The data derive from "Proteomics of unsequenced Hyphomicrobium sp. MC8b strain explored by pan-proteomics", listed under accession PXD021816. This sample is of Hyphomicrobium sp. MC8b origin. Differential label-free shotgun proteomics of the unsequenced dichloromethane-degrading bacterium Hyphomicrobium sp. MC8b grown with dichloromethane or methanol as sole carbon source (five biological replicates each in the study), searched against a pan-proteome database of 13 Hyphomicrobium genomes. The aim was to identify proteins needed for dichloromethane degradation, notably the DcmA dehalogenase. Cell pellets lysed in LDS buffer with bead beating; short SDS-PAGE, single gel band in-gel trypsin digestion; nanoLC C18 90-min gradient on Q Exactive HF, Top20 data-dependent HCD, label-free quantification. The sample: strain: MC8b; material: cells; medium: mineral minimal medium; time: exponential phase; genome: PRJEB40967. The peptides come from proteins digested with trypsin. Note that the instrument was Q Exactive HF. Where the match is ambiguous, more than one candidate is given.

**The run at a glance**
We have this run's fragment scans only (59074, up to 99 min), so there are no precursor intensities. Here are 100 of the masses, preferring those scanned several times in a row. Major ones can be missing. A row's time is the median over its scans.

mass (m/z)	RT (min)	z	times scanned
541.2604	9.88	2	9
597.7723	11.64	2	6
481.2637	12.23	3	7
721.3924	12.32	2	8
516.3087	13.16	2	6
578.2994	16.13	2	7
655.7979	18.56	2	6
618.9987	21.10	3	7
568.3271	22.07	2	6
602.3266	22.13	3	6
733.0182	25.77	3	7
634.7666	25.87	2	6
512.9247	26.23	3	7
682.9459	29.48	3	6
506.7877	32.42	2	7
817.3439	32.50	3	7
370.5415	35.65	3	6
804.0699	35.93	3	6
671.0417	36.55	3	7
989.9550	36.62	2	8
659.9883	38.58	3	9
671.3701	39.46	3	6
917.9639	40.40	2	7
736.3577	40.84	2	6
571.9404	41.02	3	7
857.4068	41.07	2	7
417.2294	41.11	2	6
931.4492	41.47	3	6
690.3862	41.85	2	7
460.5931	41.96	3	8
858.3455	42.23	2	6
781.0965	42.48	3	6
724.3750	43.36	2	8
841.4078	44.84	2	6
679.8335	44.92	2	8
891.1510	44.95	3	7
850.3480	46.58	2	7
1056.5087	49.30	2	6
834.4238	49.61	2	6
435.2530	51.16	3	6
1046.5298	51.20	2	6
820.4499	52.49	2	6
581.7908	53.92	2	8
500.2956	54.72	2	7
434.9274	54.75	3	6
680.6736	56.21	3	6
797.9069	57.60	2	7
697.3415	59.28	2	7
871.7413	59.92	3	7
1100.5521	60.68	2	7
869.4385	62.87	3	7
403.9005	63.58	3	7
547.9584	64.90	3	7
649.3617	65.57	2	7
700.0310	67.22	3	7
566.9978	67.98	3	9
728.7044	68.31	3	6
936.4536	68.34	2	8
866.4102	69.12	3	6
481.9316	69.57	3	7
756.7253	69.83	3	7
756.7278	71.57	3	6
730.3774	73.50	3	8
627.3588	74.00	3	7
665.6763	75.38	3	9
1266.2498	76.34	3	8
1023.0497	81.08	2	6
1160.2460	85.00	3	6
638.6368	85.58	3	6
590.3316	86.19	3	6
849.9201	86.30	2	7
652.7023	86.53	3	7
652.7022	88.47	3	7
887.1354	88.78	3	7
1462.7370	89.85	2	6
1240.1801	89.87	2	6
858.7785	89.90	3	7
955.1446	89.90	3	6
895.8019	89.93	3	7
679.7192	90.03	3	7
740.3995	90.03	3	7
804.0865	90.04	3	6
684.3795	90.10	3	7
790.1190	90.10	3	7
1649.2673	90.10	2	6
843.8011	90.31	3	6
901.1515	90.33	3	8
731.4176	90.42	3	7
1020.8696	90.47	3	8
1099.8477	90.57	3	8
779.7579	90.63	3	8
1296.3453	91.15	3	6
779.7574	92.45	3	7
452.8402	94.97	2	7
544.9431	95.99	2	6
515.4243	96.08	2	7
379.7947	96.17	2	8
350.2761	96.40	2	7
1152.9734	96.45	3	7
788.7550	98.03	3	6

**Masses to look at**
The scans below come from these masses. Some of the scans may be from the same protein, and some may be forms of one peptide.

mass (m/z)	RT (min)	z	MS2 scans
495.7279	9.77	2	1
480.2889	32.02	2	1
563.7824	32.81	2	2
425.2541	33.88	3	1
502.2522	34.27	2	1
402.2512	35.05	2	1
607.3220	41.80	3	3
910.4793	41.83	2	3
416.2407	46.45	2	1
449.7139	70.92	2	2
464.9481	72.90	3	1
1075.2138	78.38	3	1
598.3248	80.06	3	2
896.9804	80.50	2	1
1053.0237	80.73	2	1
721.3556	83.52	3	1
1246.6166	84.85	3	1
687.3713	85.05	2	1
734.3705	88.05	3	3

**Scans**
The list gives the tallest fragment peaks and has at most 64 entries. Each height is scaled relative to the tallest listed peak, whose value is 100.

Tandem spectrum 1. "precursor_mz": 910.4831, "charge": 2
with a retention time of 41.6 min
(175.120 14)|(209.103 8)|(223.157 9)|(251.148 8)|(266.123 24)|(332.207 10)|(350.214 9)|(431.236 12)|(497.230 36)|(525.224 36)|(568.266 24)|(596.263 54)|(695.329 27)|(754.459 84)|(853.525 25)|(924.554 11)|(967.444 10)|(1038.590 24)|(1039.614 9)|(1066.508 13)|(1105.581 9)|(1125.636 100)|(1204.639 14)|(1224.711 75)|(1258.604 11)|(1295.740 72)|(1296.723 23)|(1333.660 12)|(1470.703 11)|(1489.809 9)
Putative peptide: not identified

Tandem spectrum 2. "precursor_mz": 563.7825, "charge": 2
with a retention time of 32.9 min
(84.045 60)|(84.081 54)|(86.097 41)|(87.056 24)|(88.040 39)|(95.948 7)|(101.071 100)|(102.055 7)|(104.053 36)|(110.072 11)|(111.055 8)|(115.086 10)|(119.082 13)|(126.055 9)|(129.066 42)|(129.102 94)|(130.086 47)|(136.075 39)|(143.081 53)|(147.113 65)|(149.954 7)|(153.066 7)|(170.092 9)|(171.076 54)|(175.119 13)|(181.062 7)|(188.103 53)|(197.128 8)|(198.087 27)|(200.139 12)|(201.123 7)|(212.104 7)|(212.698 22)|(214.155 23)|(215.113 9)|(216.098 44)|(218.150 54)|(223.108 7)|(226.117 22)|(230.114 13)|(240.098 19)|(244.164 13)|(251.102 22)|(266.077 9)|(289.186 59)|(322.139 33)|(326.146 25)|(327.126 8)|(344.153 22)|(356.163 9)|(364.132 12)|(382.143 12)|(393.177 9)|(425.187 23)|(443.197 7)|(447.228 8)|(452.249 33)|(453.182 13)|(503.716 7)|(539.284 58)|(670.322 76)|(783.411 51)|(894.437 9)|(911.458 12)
Putative peptide: NTQIMSYAAK
How sure: 99%
Lower-ranked matches: -
Source protein: Delta-aminolevulinic acid dehydratase (SAMN04488557_1934, A0A1I7NFC7, Hyphomicrobium facile)
Fragment matches: 101.071 Q immonium, 129.102 y1-H2O, 670.322 y6, 147.113 y1, 84.045 Q-NH3 immonium, 289.186 y3, 539.284 y5, 84.081 K-NH3 immonium, 218.150 y2, 188.103 a2, 143.081 internal AA, 783.411 y7, 130.086 y1-NH3, 216.098 b2, 86.097 L/I immonium, 136.075 Y immonium, 104.053 M immonium, 322.139 internal SYA, 452.249 y4, 198.087 b2-H2O, 326.146 b3-H2O, 87.056 a1, 251.102 internal SY, 344.153 b3, 453.182 internal MSYA, 230.114 internal TQ, 382.143 internal MSY, 364.132 internal MSY-H2O, 911.458 y8, 200.139 y2-H2O, 115.086 internal AA-CO, 894.437 y8-NH3, 393.177 internal SYAA, 327.126 b3-NH3, 447.228 y8-H2O^2, 223.108 internal SY-CO, 201.123 y2-NH3, 212.104 internal TQ-H2O

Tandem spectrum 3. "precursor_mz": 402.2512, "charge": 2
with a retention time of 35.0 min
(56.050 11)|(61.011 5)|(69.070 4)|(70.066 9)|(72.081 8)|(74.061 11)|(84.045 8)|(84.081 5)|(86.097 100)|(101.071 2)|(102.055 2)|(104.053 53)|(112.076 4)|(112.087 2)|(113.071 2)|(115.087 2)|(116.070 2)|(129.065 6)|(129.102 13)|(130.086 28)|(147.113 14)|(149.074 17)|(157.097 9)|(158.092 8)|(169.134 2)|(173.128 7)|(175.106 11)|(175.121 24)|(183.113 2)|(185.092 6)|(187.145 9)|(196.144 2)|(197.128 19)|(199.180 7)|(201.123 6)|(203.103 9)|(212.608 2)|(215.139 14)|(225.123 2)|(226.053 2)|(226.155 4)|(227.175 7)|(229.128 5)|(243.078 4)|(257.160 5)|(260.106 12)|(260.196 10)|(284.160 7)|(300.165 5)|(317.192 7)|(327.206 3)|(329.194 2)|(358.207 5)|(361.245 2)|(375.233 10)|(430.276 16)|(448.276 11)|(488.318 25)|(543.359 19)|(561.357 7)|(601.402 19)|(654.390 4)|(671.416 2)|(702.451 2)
Putative peptide: TLTIISR
How sure: 70%
Lower-ranked matches: -
Source protein: Heme exporter protein CcmA (HYPDE_39598, N0B983, Hyphomicrobium denitrificans), if the peptide is right
Fragment matches: 86.097 L/I immonium, 488.318 y4, 175.121 y1, 197.128 b2-H2O, 215.139 b2, 74.061 a1, 375.233 y3, 187.145 a2, 158.092 y1-NH3, 358.207 y3-NH3, 112.087 R-NH3 immonium, 702.451 y6

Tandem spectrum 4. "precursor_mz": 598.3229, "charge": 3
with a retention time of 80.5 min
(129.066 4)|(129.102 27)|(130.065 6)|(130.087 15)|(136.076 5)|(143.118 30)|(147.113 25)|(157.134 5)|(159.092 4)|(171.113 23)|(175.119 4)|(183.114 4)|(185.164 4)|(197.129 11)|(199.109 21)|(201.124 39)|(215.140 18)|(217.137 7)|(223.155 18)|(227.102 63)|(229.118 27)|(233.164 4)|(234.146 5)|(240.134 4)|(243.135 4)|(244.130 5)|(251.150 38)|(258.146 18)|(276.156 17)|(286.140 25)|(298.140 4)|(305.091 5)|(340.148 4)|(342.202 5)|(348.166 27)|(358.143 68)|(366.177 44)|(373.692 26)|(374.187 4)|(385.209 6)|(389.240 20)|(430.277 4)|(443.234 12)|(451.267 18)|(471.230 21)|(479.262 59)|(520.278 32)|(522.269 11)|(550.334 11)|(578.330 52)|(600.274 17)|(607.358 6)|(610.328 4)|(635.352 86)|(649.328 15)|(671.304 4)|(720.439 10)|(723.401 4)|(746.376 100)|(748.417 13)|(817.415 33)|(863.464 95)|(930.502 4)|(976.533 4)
Putative peptide: HLDIVGIDLAPEMLEK
How sure: 99%
Lower-ranked matches: -
Source protein: Phosphatidylethanolamine N-methyltransferase (HYPDE_36058, N0B774, Hyphomicrobium denitrificans)
Fragment matches: 746.376 y6, 863.464 b8, 635.352 b6, 358.143 internal PEM, 227.102 internal PE, 479.262 b4, 578.330 b5, 366.177 b3, 201.124 internal LD-CO, 251.150 b2, 817.415 y7, 520.278 y4, 143.118 internal GI-CO, 229.118 internal LD, 129.102 y1-H2O, 348.166 b3-H2O, 373.692 y6^2, 147.113 y1, 286.140 internal GID, 171.113 internal GI, 199.109 internal PE-CO, 471.230 internal PEML, 389.240 y3, 451.267 a4, 223.155 a2, 215.140 internal LE-CO, 258.146 y2-H2O, 600.274 internal PEMLE, 276.156 y2, 649.328 y5, 130.087 y1-NH3, 550.334 a5, 385.209 internal DIVG, 607.358 a6, 342.202 internal LDI, 240.134 b4^2, 243.135 internal LE, 298.140 internal APE, 930.502 y8

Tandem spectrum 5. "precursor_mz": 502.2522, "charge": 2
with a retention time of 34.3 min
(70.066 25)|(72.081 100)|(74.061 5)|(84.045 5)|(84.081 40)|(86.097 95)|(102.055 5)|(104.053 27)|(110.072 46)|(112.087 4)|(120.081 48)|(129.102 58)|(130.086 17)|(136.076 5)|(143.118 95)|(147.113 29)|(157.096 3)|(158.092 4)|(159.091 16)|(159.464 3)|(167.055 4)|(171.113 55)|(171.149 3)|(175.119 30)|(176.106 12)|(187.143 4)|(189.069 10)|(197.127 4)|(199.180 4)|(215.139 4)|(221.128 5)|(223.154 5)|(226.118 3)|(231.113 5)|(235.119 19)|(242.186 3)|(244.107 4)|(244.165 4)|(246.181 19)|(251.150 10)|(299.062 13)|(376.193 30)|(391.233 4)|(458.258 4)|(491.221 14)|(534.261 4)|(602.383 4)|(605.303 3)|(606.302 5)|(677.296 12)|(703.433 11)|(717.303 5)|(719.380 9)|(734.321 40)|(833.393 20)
Putative peptide: AVVGWDSNR
How sure: 95%
Lower-ranked matches: -
Source protein: DNA repair protein RadA (radA, N0B447, Hyphomicrobium denitrificans)
Fragment matches: 72.081 V immonium, 143.118 a2, 129.102 internal VG-CO, 171.113 b2, 734.321 y6, 376.193 y3, 175.119 y1, 833.393 y7, 159.091 W immonium, 491.221 y4, 677.296 y5, 158.092 y1-NH3, 244.107 internal GW, 112.087 R-NH3 immonium, 242.186 a3, 157.096 internal VG

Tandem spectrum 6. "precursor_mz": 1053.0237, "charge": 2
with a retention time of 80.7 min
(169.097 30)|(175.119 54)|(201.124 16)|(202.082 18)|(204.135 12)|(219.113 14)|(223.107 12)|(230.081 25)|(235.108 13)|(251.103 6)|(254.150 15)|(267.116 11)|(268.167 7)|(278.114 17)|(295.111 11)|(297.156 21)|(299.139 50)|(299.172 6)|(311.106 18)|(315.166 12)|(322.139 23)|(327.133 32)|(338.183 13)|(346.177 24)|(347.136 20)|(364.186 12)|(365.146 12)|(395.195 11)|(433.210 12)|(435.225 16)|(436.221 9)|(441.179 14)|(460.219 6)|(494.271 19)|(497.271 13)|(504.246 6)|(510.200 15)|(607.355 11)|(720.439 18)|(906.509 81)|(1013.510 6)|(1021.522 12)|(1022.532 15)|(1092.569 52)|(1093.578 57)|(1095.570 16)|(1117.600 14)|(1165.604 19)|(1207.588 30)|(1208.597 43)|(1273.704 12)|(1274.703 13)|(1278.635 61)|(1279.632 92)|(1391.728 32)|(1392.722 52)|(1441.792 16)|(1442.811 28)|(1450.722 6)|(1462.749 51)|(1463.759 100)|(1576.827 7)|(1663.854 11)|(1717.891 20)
Putative peptide: YYNSIAIADADGEILGVYR as its M+2 isotope
How sure: 99%
Lower-ranked matches: -
Source protein: a variant or close relative of N-carbamoylputrescine amidase (HYPDE_40043, N0BBN0, Hyphomicrobium denitrificans)
Fragment matches: 1463.759 y14 isotope, 1279.632 y12 isotope, 906.509 y8, 1278.635 y12, 1093.578 y10 isotope, 175.119 y1, 1092.569 y10, 1392.722 y13 isotope, 1462.749 y14, 299.139 a2, 1208.597 y11 isotope, 1391.728 y13, 327.133 b2, 1207.588 y11, 297.156 internal NSI-H2O, 347.136 internal YNS-H2O, 494.271 y4, 720.439 y6, 510.200 b4-H2O, 1022.532 y9 isotope, 441.179 b3, 338.183 y2, 1021.522 y9, 365.146 internal YNS, 315.166 internal NSI, 607.355 y5

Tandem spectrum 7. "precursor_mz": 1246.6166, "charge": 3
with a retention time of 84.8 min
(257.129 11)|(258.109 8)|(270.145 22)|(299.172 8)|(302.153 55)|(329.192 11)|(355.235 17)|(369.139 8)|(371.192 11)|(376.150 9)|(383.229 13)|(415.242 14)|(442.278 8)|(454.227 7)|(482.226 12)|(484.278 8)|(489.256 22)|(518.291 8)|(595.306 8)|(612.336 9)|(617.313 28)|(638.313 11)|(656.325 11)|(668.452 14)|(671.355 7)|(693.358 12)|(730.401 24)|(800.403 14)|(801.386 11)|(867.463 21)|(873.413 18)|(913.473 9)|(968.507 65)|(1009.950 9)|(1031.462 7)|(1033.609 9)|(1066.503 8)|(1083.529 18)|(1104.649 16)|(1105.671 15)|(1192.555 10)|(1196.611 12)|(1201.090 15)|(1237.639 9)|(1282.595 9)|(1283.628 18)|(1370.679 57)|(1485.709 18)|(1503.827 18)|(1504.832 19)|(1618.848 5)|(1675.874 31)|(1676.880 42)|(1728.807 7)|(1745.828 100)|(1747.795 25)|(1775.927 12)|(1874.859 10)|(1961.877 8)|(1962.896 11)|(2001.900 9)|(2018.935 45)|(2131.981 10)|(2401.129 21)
Putative peptide: AMVLQGAEILFYPTAIGSEPYDATLDTHLQWQR as its M+3 isotope
How sure: 90%
Lower-ranked matches: -
Source protein: N-carbamoylputrescine amidase (HYPDE_40043, N0BBN0, Hyphomicrobium denitrificans)
Fragment matches: 968.507 y7, 302.153 b3, 617.313 y4, 730.401 y5, 489.256 y3, 270.145 internal PTA, 867.463 y6, 1083.529 y8, 415.242 b4, 800.403 b8, 383.229 internal PTAI, 1775.927 b17, 1196.611 y9, 371.192 internal GAEI, 376.150 internal PYD, 913.473 b9, 1066.503 y8-NH3, 258.109 internal GAE, 299.172 internal LQG, 671.355 b7

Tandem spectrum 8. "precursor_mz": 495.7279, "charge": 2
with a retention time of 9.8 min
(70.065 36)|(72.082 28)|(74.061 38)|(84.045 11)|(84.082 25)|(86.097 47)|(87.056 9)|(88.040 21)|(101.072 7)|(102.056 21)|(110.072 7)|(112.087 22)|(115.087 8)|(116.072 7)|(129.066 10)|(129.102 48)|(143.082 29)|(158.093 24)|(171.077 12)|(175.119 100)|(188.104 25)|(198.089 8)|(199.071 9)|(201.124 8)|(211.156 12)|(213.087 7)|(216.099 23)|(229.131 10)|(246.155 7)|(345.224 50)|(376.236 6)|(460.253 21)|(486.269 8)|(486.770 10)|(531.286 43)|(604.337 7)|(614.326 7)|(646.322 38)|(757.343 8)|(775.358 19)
Putative peptide: NTEDADVAR
How sure: 99%
Lower-ranked matches: -
Fragment matches: 175.119 y1, 345.224 y3, 531.286 y5, 74.061 T immonium, 646.322 y6, 72.082 V immonium, 188.104 a2, 158.093 y1-NH3, 216.099 b2, 112.087 R-NH3 immonium, 460.253 y4, 88.040 D immonium, 102.056 E immonium, 775.358 y7, 84.045 E-H2O immonium, 229.131 y2-NH3, 199.071 b2-NH3, 87.056 a1, 198.089 b2-H2O, 757.343 y7-H2O, 246.155 y2

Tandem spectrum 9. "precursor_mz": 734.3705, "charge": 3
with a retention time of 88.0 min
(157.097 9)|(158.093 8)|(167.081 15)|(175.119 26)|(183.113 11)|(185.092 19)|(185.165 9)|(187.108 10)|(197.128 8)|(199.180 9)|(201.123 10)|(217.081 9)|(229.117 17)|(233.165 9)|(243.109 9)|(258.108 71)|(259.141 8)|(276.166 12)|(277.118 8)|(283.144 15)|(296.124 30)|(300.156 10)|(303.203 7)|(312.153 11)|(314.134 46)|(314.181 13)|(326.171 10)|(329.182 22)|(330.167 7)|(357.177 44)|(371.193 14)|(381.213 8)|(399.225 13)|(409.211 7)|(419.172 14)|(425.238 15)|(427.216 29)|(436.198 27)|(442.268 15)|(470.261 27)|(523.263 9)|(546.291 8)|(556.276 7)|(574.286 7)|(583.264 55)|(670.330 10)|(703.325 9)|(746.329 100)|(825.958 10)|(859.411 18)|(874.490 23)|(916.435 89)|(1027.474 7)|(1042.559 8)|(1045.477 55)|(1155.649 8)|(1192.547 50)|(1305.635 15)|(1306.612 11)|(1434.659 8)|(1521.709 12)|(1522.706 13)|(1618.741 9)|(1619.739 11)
Putative peptide: GAQ(+0.98)VILPSELFEGIYFC(+57.02)TR
How sure: 95%
Lower-ranked matches: -
Source protein: N-carbamoylputrescine amidase (HYPDE_40043, N0BBN0, Hyphomicrobium denitrificans)
Fragment matches: 746.329 y5, 916.435 y7, 258.108 b3, 583.264 y4, 1045.477 y8, 1192.547 y9, 314.134 internal PSE, 357.177 b4, 296.124 internal PSE-H2O, 427.216 internal LPSE, 470.261 b5, 436.198 y3, 175.119 y1, 329.182 a4, 185.092 internal PS, 859.411 y6, 229.117 internal Q(+0.98)V, 442.268 a5, 167.081 internal PS-H2O, 1305.635 y10, 419.172 y3-NH3, 1522.706 y12 isotope, 1521.709 y12, 276.166 y2, 312.153 internal SEL-H2O, 1619.739 y13 isotope, 300.156 internal AQ(+0.98)V, 201.123 internal Q(+0.98)V-CO, 217.081 internal SE, 703.325 internal PSELFE, 157.097 internal PS-CO, 1618.741 y13, 158.093 y1-NH3, 277.118 internal FE, 1434.659 y11, 259.141 y2-NH3, 330.167 internal SEL, 574.286 internal PSELF, 1027.474 y8-H2O

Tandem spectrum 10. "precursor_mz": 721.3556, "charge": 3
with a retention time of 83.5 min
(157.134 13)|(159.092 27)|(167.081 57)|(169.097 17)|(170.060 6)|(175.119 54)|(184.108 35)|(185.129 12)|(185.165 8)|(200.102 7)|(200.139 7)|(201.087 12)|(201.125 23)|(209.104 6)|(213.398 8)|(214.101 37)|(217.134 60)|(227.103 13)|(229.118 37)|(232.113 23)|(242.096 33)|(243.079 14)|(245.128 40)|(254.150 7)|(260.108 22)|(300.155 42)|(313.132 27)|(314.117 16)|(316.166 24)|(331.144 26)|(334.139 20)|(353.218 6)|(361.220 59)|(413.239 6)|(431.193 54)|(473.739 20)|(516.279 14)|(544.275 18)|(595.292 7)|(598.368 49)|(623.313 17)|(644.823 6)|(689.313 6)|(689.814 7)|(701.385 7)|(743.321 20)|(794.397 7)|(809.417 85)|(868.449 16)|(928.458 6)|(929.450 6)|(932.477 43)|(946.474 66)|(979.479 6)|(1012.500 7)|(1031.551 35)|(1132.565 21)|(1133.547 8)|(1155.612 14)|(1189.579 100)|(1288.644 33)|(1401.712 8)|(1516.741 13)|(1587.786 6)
Putative peptide: QMAPFADLVGWHSVFDVSR
How sure: 99%
Lower-ranked matches: -
Source protein: Phosphatidylethanolamine N-methyltransferase (HYPDE_36058, N0B774, Hyphomicrobium denitrificans)
Fragment matches: 1189.579 y10, 809.417 y7, 946.474 y8, 361.220 y3, 175.119 y1, 431.193 internal PFAD, 300.155 internal ADL, 245.128 y2-NH3, 229.118 internal DL, 1288.644 y11, 242.096 b2-H2O, 313.132 b3-H2O, 159.092 W immonium, 331.144 b3, 316.166 internal APF, 201.125 internal DL-CO, 232.113 a2, 260.108 b2, 1132.565 y9, 743.321 b7-H2O, 473.739 y8^2, 334.139 internal FAD, 544.275 internal PFADL, 623.313 y5, 169.097 internal AP, 314.117 b3-NH3, 243.079 b2-NH3, 1516.741 y13, 1401.712 y12, 1012.500 b10-H2O, 794.397 y14^2, 595.292 y10^2, 928.458 y8-H2O, 1587.786 y14, 644.823 y11^2, 929.450 y8-NH3

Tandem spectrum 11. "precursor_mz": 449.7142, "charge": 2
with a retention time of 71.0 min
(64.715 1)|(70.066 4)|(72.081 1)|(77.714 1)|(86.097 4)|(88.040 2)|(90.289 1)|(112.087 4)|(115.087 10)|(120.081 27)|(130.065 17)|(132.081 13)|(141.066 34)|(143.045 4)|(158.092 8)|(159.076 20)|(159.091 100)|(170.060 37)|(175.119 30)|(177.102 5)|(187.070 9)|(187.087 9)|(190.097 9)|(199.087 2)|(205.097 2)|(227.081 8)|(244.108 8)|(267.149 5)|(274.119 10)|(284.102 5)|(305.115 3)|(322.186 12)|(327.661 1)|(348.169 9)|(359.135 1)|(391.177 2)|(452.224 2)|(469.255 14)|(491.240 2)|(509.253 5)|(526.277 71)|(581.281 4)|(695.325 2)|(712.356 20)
Putative peptide: ADWGFFR
How sure: 99%
Lower-ranked matches: -
Source protein: N-carbamoylputrescine amidase (HYPDE_40043, N0BBN0, Hyphomicrobium denitrificans)
Fragment matches: 159.091 W immonium, 526.277 y4, 175.119 y1, 120.081 F immonium, 159.076 a2, 712.356 y5, 469.255 y3, 322.186 y2, 348.169 y5-NH3^2, 187.070 b2, 158.092 y1-NH3, 244.108 internal WG, 509.253 y4-NH3, 177.102 internal GF-CO, 112.087 R-NH3 immonium, 452.224 y3-NH3, 88.040 D immonium, 391.177 internal WGF, 695.325 y5-NH3, 205.097 internal GF, 359.135 internal DWG

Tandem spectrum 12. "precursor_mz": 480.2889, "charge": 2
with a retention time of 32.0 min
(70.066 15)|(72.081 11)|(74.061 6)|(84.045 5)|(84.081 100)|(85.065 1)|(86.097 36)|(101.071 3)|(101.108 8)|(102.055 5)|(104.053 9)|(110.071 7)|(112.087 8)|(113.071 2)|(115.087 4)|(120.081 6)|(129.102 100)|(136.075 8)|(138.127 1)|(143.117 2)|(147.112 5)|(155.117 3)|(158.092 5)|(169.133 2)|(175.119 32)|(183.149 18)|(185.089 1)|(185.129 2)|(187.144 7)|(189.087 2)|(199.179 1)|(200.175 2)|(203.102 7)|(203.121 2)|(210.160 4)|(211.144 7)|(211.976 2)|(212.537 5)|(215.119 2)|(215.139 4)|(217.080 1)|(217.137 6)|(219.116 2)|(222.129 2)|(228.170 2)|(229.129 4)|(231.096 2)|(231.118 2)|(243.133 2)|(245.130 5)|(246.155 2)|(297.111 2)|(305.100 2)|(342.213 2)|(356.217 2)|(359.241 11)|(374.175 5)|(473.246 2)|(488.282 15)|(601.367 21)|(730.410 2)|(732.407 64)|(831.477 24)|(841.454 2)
Putative peptide: KVMLELAR
How sure: 99%
Lower-ranked matches: -
Source protein: Phosphatidylethanolamine N-methyltransferase (HYPDE_36058, N0B774, Hyphomicrobium denitrificans)
Fragment matches: 84.081 K-NH3 immonium, 732.407 y6, 86.097 L/I immonium, 175.119 y1, 831.477 y7, 601.367 y5, 488.282 y4, 359.241 y3, 72.081 V immonium, 104.053 M immonium, 101.108 a1, 112.087 R-NH3 immonium, 211.144 b2-NH3, 217.137 internal ML-CO, 158.092 y1-NH3, 374.175 internal MLE, 245.130 internal ML, 84.045 E-H2O immonium, 102.055 E immonium, 210.160 b2-H2O, 229.129 y2-NH3, 215.139 internal LE-CO, 243.133 internal LE, 246.155 y2, 356.217 internal LEL, 342.213 y3-NH3, 200.175 a2, 228.170 b2, 231.118 internal VM, 203.121 internal VM-CO, 473.246 internal VMLE, 185.129 internal LA

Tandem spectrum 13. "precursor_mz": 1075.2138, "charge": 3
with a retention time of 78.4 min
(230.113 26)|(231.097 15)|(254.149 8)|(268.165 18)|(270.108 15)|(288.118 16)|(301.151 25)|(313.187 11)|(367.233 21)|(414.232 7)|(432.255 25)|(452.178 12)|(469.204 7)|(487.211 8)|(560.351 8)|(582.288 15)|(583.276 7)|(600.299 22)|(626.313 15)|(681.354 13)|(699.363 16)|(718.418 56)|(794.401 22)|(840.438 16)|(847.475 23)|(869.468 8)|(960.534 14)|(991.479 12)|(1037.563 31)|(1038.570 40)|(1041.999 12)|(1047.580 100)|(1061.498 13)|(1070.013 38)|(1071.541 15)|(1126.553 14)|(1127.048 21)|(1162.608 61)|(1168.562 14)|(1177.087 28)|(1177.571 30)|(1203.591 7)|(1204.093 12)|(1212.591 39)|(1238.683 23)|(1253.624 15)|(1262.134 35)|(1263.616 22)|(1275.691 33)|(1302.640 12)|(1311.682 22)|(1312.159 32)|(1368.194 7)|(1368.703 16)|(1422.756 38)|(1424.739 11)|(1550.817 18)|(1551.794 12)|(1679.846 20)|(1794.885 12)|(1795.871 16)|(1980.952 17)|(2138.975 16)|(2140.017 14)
Putative peptide: GETQALVVATLGTGEDEQFIDSLEGTKKER as its M+2 isotope
How sure: 99%
Lower-ranked matches: -
Fragment matches: 1047.580 y9, 1162.608 y10, 718.418 y6, 1212.591 y22^2, 1422.756 y12, 1070.013 y19^2, 1262.134 y23^2, 1275.691 y11, 1177.087 y21^2, 230.113 internal TQ, 301.151 internal TQA, 432.255 y3, 847.475 y7, 1311.682 y24^2, 600.299 b6, 1127.048 y20^2 isotope, 1679.846 y14, 1550.817 y13, 1980.952 y17, 1368.703 y25^2 isotope, 699.363 b7, 840.438 y14^2, 288.118 b3, 582.288 b6-H2O, 270.108 b3-H2O, 231.097 internal ET, 1253.624 y23-NH3^2, 1168.562 y21-NH3^2, 1126.553 y20^2, 960.534 y8, 1061.498 y19-NH3^2, 681.354 b7-H2O, 1302.640 y24-H2O^2, 1204.093 y22-NH3^2, 1794.885 y15, 313.187 internal QAL, 487.211 b5, 560.351 y4, 869.468 b9, 414.232 internal TQAL, 1203.591 y22-H2O^2, 1368.194 y25^2, 469.204 b5-H2O, 583.276 b6-NH3

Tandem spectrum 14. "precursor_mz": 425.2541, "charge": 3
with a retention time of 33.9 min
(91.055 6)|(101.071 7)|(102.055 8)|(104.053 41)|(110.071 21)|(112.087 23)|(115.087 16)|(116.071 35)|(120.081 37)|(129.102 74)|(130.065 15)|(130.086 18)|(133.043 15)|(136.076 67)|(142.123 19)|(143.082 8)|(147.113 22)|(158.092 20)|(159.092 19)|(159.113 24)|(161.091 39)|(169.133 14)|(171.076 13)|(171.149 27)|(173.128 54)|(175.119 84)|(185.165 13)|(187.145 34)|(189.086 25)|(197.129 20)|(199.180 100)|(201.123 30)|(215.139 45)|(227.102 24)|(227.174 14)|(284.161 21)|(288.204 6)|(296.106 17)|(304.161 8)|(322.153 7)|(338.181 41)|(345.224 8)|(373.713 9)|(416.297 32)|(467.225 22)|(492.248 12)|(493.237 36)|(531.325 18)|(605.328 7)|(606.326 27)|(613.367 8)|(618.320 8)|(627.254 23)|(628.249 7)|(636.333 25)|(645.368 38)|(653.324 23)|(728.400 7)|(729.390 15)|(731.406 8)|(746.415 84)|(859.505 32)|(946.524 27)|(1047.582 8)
Putative peptide: IITSLTNDR(+14.02)VK
How sure: 85%
Lower-ranked matches: IITSLTND(+14.02)RVK (5%)
The doubt is over which residue is modified.
Fragment matches (best match): 199.180 a2, 746.415 y6, 129.102 y1-H2O, 645.368 y5, 859.505 y7, 416.297 y3, 946.524 y8, 147.113 y1, 130.086 y1-NH3, 531.325 y4, 729.390 y6-NH3, 227.174 b2, 373.713 y6^2, 1047.582 y9, 728.400 y6-H2O

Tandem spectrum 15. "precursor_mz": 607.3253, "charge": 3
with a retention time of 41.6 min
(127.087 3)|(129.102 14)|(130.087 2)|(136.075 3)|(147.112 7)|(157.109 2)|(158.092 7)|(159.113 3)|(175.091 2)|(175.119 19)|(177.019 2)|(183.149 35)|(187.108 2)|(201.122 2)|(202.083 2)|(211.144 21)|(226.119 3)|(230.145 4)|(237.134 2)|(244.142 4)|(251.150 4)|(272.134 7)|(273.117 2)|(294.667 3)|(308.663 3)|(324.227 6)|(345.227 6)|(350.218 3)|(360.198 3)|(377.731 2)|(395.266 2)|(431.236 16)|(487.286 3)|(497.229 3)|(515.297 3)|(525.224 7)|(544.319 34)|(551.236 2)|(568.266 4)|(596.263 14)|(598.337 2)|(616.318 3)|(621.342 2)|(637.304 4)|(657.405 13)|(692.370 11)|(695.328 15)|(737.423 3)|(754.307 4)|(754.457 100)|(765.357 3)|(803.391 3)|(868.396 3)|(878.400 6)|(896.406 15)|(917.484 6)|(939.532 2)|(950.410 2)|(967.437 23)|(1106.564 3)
Putative peptide: unassigned

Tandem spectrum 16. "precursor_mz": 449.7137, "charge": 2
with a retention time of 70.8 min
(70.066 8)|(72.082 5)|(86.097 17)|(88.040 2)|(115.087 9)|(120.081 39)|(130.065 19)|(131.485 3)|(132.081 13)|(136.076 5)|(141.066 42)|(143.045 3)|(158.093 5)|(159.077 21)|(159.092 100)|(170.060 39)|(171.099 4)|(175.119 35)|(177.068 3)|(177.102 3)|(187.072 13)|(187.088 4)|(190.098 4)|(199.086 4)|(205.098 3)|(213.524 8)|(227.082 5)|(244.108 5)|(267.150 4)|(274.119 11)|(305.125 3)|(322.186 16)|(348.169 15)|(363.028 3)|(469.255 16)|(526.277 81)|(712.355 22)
The same precursor as scan 11 and at about the same time. The peaks in common include scan 11's b2, y1, y2, y3, y4 and y5.
Putative peptide: ADWGFFR
How sure: 99%
Lower-ranked matches: -
Source protein: N-carbamoylputrescine amidase (HYPDE_40043, N0BBN0, Hyphomicrobium denitrificans)
Fragment matches: 159.092 W immonium, 526.277 y4, 120.081 F immonium, 175.119 y1, 712.355 y5, 159.077 a2, 469.255 y3, 322.186 y2, 348.169 y5-NH3^2, 187.072 b2, 158.093 y1-NH3, 244.108 internal WG, 205.098 internal GF, 177.102 internal GF-CO, 88.040 D immonium

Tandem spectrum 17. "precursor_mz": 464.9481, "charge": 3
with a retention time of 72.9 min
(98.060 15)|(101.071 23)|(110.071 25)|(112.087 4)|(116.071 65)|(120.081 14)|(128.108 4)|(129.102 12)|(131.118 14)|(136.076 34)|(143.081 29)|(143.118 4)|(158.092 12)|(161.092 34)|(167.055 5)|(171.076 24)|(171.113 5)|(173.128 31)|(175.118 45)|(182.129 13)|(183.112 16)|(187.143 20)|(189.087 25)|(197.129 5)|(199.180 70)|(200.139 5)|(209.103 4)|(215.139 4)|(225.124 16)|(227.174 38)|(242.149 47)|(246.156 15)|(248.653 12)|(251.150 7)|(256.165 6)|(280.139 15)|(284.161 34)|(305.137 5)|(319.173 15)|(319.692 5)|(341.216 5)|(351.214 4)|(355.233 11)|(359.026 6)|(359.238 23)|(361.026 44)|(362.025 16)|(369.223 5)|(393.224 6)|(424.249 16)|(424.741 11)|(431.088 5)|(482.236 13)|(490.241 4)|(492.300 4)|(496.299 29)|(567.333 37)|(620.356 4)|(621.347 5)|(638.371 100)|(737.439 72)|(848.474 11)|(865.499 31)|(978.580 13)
Putative peptide: STLLLQVAAHLAR
How sure: 99%
Lower-ranked matches: -
Source protein: DNA repair protein RadA (radA, N0B447, Hyphomicrobium denitrificans)
Fragment matches: 638.371 y6, 737.439 y7, 199.180 internal LL-CO, 242.149 internal LQ, 175.118 y1, 227.174 internal LL, 567.333 y5, 161.092 a2, 284.161 b3-H2O, 865.499 y8, 143.081 internal AA, 496.299 y4, 110.071 H immonium, 189.087 b2, 171.076 b2-H2O, 359.238 y3, 101.071 Q immonium, 187.143 internal TL-CO, 246.156 y2, 280.139 internal AAH, 978.580 y9, 158.092 y1-NH3, 248.653 y4^2, 848.474 y8-NH3, 424.741 y8-NH3^2, 355.233 internal LLQ, 251.150 internal HL, 393.224 internal AAHL, 341.216 internal LQV, 319.692 y6^2, 369.223 y7^2, 197.129 internal TL-H2O, 621.347 y6-NH3, 171.113 internal VA, 143.118 internal VA-CO, 209.103 internal AH, 215.139 internal TL, 112.087 R-NH3 immonium

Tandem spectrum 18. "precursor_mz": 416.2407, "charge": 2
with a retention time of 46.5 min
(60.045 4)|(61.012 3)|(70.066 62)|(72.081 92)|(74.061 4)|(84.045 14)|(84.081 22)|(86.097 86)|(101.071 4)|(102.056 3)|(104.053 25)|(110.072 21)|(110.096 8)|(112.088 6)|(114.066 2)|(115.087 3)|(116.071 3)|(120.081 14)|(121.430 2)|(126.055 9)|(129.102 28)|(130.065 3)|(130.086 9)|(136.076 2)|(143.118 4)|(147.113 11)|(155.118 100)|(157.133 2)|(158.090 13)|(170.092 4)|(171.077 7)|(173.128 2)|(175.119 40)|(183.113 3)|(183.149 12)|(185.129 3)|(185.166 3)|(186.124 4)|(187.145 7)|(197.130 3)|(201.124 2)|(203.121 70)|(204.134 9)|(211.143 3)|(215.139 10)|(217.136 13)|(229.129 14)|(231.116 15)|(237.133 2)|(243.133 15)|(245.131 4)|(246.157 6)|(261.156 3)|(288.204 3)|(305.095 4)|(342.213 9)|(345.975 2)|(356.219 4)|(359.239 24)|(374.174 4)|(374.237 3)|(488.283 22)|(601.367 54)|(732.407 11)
Against scan 12, this peptide measures about 128.10 Da lighter. The peaks in common include that scan's y1, y2, y3, y4, y5 and y6.
Putative peptide: VMLELAR
How sure: 99%
Lower-ranked matches: -
Source protein: Phosphatidylethanolamine N-methyltransferase (HYPDE_36058, N0B774, Hyphomicrobium denitrificans)
Fragment matches: 72.081 V immonium, 86.097 L/I immonium, 203.121 a2, 601.367 y5, 175.119 y1, 104.053 M immonium, 359.239 y3, 488.283 y4, 243.133 internal LE, 231.116 b2, 229.129 y2-NH3, 84.045 E-H2O immonium, 158.090 y1-NH3, 217.136 internal ML-CO, 732.407 y6, 215.139 internal LE-CO, 342.213 y3-NH3, 246.157 y2, 112.088 R-NH3 immonium, 245.131 internal ML, 356.219 internal LEL, 374.174 internal MLE, 102.056 E immonium, 185.129 internal LA, 157.133 internal LA-CO

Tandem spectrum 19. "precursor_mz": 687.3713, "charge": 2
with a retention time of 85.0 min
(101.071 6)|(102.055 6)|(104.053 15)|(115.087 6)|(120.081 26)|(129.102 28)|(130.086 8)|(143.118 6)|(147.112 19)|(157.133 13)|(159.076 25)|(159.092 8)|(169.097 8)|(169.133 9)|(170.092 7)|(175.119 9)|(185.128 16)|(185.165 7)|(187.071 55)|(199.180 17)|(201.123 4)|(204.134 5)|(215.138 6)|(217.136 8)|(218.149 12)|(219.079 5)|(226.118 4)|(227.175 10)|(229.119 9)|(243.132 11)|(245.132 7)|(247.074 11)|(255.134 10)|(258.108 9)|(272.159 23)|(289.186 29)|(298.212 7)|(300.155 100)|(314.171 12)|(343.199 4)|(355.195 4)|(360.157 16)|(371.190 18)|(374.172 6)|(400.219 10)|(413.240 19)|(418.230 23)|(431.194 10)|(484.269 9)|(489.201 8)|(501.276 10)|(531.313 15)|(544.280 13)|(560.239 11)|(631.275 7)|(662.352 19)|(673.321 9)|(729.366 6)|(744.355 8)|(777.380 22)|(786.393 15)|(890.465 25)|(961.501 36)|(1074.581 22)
Putative peptide: DAILALDMIEAAK
How sure: 99%
Lower-ranked matches: -
Fragment matches: 300.155 b3, 187.071 b2, 961.501 y9, 289.186 y3, 129.102 y1-H2O, 890.465 y8, 159.076 a2, 418.230 y4, 272.159 a3, 1074.581 y10, 777.380 y7, 662.352 y6, 147.112 y1, 413.240 b4, 199.180 internal IL-CO, 360.157 internal LDM, 185.128 internal AI, 104.053 M immonium, 531.313 y5, 157.133 internal AI-CO, 218.149 y2, 314.171 internal IEA, 243.132 internal IE, 247.074 internal DM, 431.194 internal ALDM, 227.175 internal IL, 400.219 y4-H2O, 229.119 internal LD, 217.136 internal MI-CO, 489.201 internal DMIE, 130.086 y1-NH3, 298.212 internal AIL, 245.132 internal MI, 102.055 E immonium, 374.172 internal MIE, 215.138 internal IE-CO, 219.079 internal DM-CO, 201.123 y2-NH3

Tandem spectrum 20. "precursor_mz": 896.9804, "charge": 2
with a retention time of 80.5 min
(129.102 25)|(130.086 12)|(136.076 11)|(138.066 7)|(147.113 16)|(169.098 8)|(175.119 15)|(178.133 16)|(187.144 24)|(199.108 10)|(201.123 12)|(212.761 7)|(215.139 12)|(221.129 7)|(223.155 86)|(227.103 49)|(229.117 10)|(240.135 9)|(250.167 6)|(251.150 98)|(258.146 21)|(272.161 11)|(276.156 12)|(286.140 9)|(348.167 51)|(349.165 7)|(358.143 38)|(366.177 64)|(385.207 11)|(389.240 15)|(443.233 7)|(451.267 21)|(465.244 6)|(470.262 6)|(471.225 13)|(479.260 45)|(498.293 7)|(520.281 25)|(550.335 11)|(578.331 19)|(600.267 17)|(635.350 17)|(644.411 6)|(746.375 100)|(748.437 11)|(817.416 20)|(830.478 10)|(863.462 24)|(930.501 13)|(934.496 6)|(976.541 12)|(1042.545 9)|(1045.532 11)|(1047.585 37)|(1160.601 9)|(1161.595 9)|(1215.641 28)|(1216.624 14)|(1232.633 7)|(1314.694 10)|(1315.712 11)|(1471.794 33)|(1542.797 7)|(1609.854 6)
Same neutral mass as scan 4, in a different charge state and at about the same time. The peaks in common include scan 4's b8, y1, y2, y3, y4, y6, y7 and y8.
Putative peptide: HLDIVGIDLAPEMLEK
How sure: 99%
Lower-ranked matches: -
Source protein: Phosphatidylethanolamine N-methyltransferase (HYPDE_36058, N0B774, Hyphomicrobium denitrificans)
Fragment matches: 746.375 y6, 251.150 b2, 223.155 a2, 366.177 b3, 348.167 b3-H2O, 227.103 internal PE, 479.260 b4, 358.143 internal PEM, 1047.585 b10, 1215.641 y11, 129.102 y1-H2O, 520.281 y4, 863.462 b8, 258.146 y2-H2O, 451.267 a4, 817.416 y7, 578.331 b5, 600.267 internal PEMLE, 635.350 b6, 147.113 y1, 389.240 y3, 471.225 internal PEML, 930.501 y8, 976.541 b9, 201.123 internal LD-CO, 276.156 y2, 130.086 y1-NH3, 385.207 internal DIVG, 1045.532 y9, 748.437 b7, 550.335 a5, 229.117 internal LD, 199.108 internal PE-CO, 1314.694 y12, 286.140 internal GID, 169.098 internal AP, 1542.797 y14

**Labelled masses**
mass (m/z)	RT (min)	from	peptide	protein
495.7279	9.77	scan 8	NTEDADVAR	-
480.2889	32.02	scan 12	KVMLELAR	Phosphatidylethanolamine N-methyltransferase (N0B774)
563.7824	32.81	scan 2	NTQIMSYAAK	Delta-aminolevulinic acid dehydratase (A0A1I7NFC7)
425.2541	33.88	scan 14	IITSLTNDR(+14.02)VK (site uncertain)	-
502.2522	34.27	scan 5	AVVGWDSNR	radA
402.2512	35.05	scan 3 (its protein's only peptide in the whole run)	TLTIISR (uncertain)	Heme exporter protein CcmA (N0B983), if the peptide is right (rests on one peptide)
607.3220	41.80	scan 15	no label	-
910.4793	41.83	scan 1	no label	-
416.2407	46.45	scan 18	VMLELAR	Phosphatidylethanolamine N-methyltransferase (N0B774)
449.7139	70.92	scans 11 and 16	ADWGFFR	N-carbamoylputrescine amidase (N0BBN0)
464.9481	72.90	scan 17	STLLLQVAAHLAR	radA
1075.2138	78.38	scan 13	GETQALVVATLGTGEDEQFIDSLEGTKKER as its M+2 isotope	-
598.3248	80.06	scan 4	HLDIVGIDLAPEMLEK	Phosphatidylethanolamine N-methyltransferase (N0B774)
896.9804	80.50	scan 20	HLDIVGIDLAPEMLEK	Phosphatidylethanolamine N-methyltransferase (N0B774)
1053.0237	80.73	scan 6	YYNSIAIADADGEILGVYR as its M+2 isotope	a variant or close relative of N-carbamoylputrescine amidase (N0BBN0)
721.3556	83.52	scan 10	QMAPFADLVGWHSVFDVSR	Phosphatidylethanolamine N-methyltransferase (N0B774)
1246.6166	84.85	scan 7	AMVLQGAEILFYPTAIGSEPYDATLDTHLQWQR as its M+3 isotope	N-carbamoylputrescine amidase (N0BBN0)
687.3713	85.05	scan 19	DAILALDMIEAAK	-
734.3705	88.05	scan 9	GAQ(+0.98)VILPSELFEGIYFC(+57.02)TR	N-carbamoylputrescine amidase (N0BBN0)

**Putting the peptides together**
- Scans 4, 10, 12, 18 and 20: 4 peptides of Phosphatidylethanolamine N-methyltransferase (HYPDE_36058, N0B774, Hyphomicrobium denitrificans). These scans cover residues 93-108, 156-163 and 190-208 of its 248 residues.
- Scans 5 and 17: 2 peptides of DNA repair protein RadA (radA, N0B447, Hyphomicrobium denitrificans). These scans cover residues 104-116 and 326-334 of its 458 residues.
- Scans 6, 7, 9, 11 and 16: 4 peptides of N-carbamoylputrescine amidase (HYPDE_40043, N0BBN0, Hyphomicrobium denitrificans) or of its close relatives.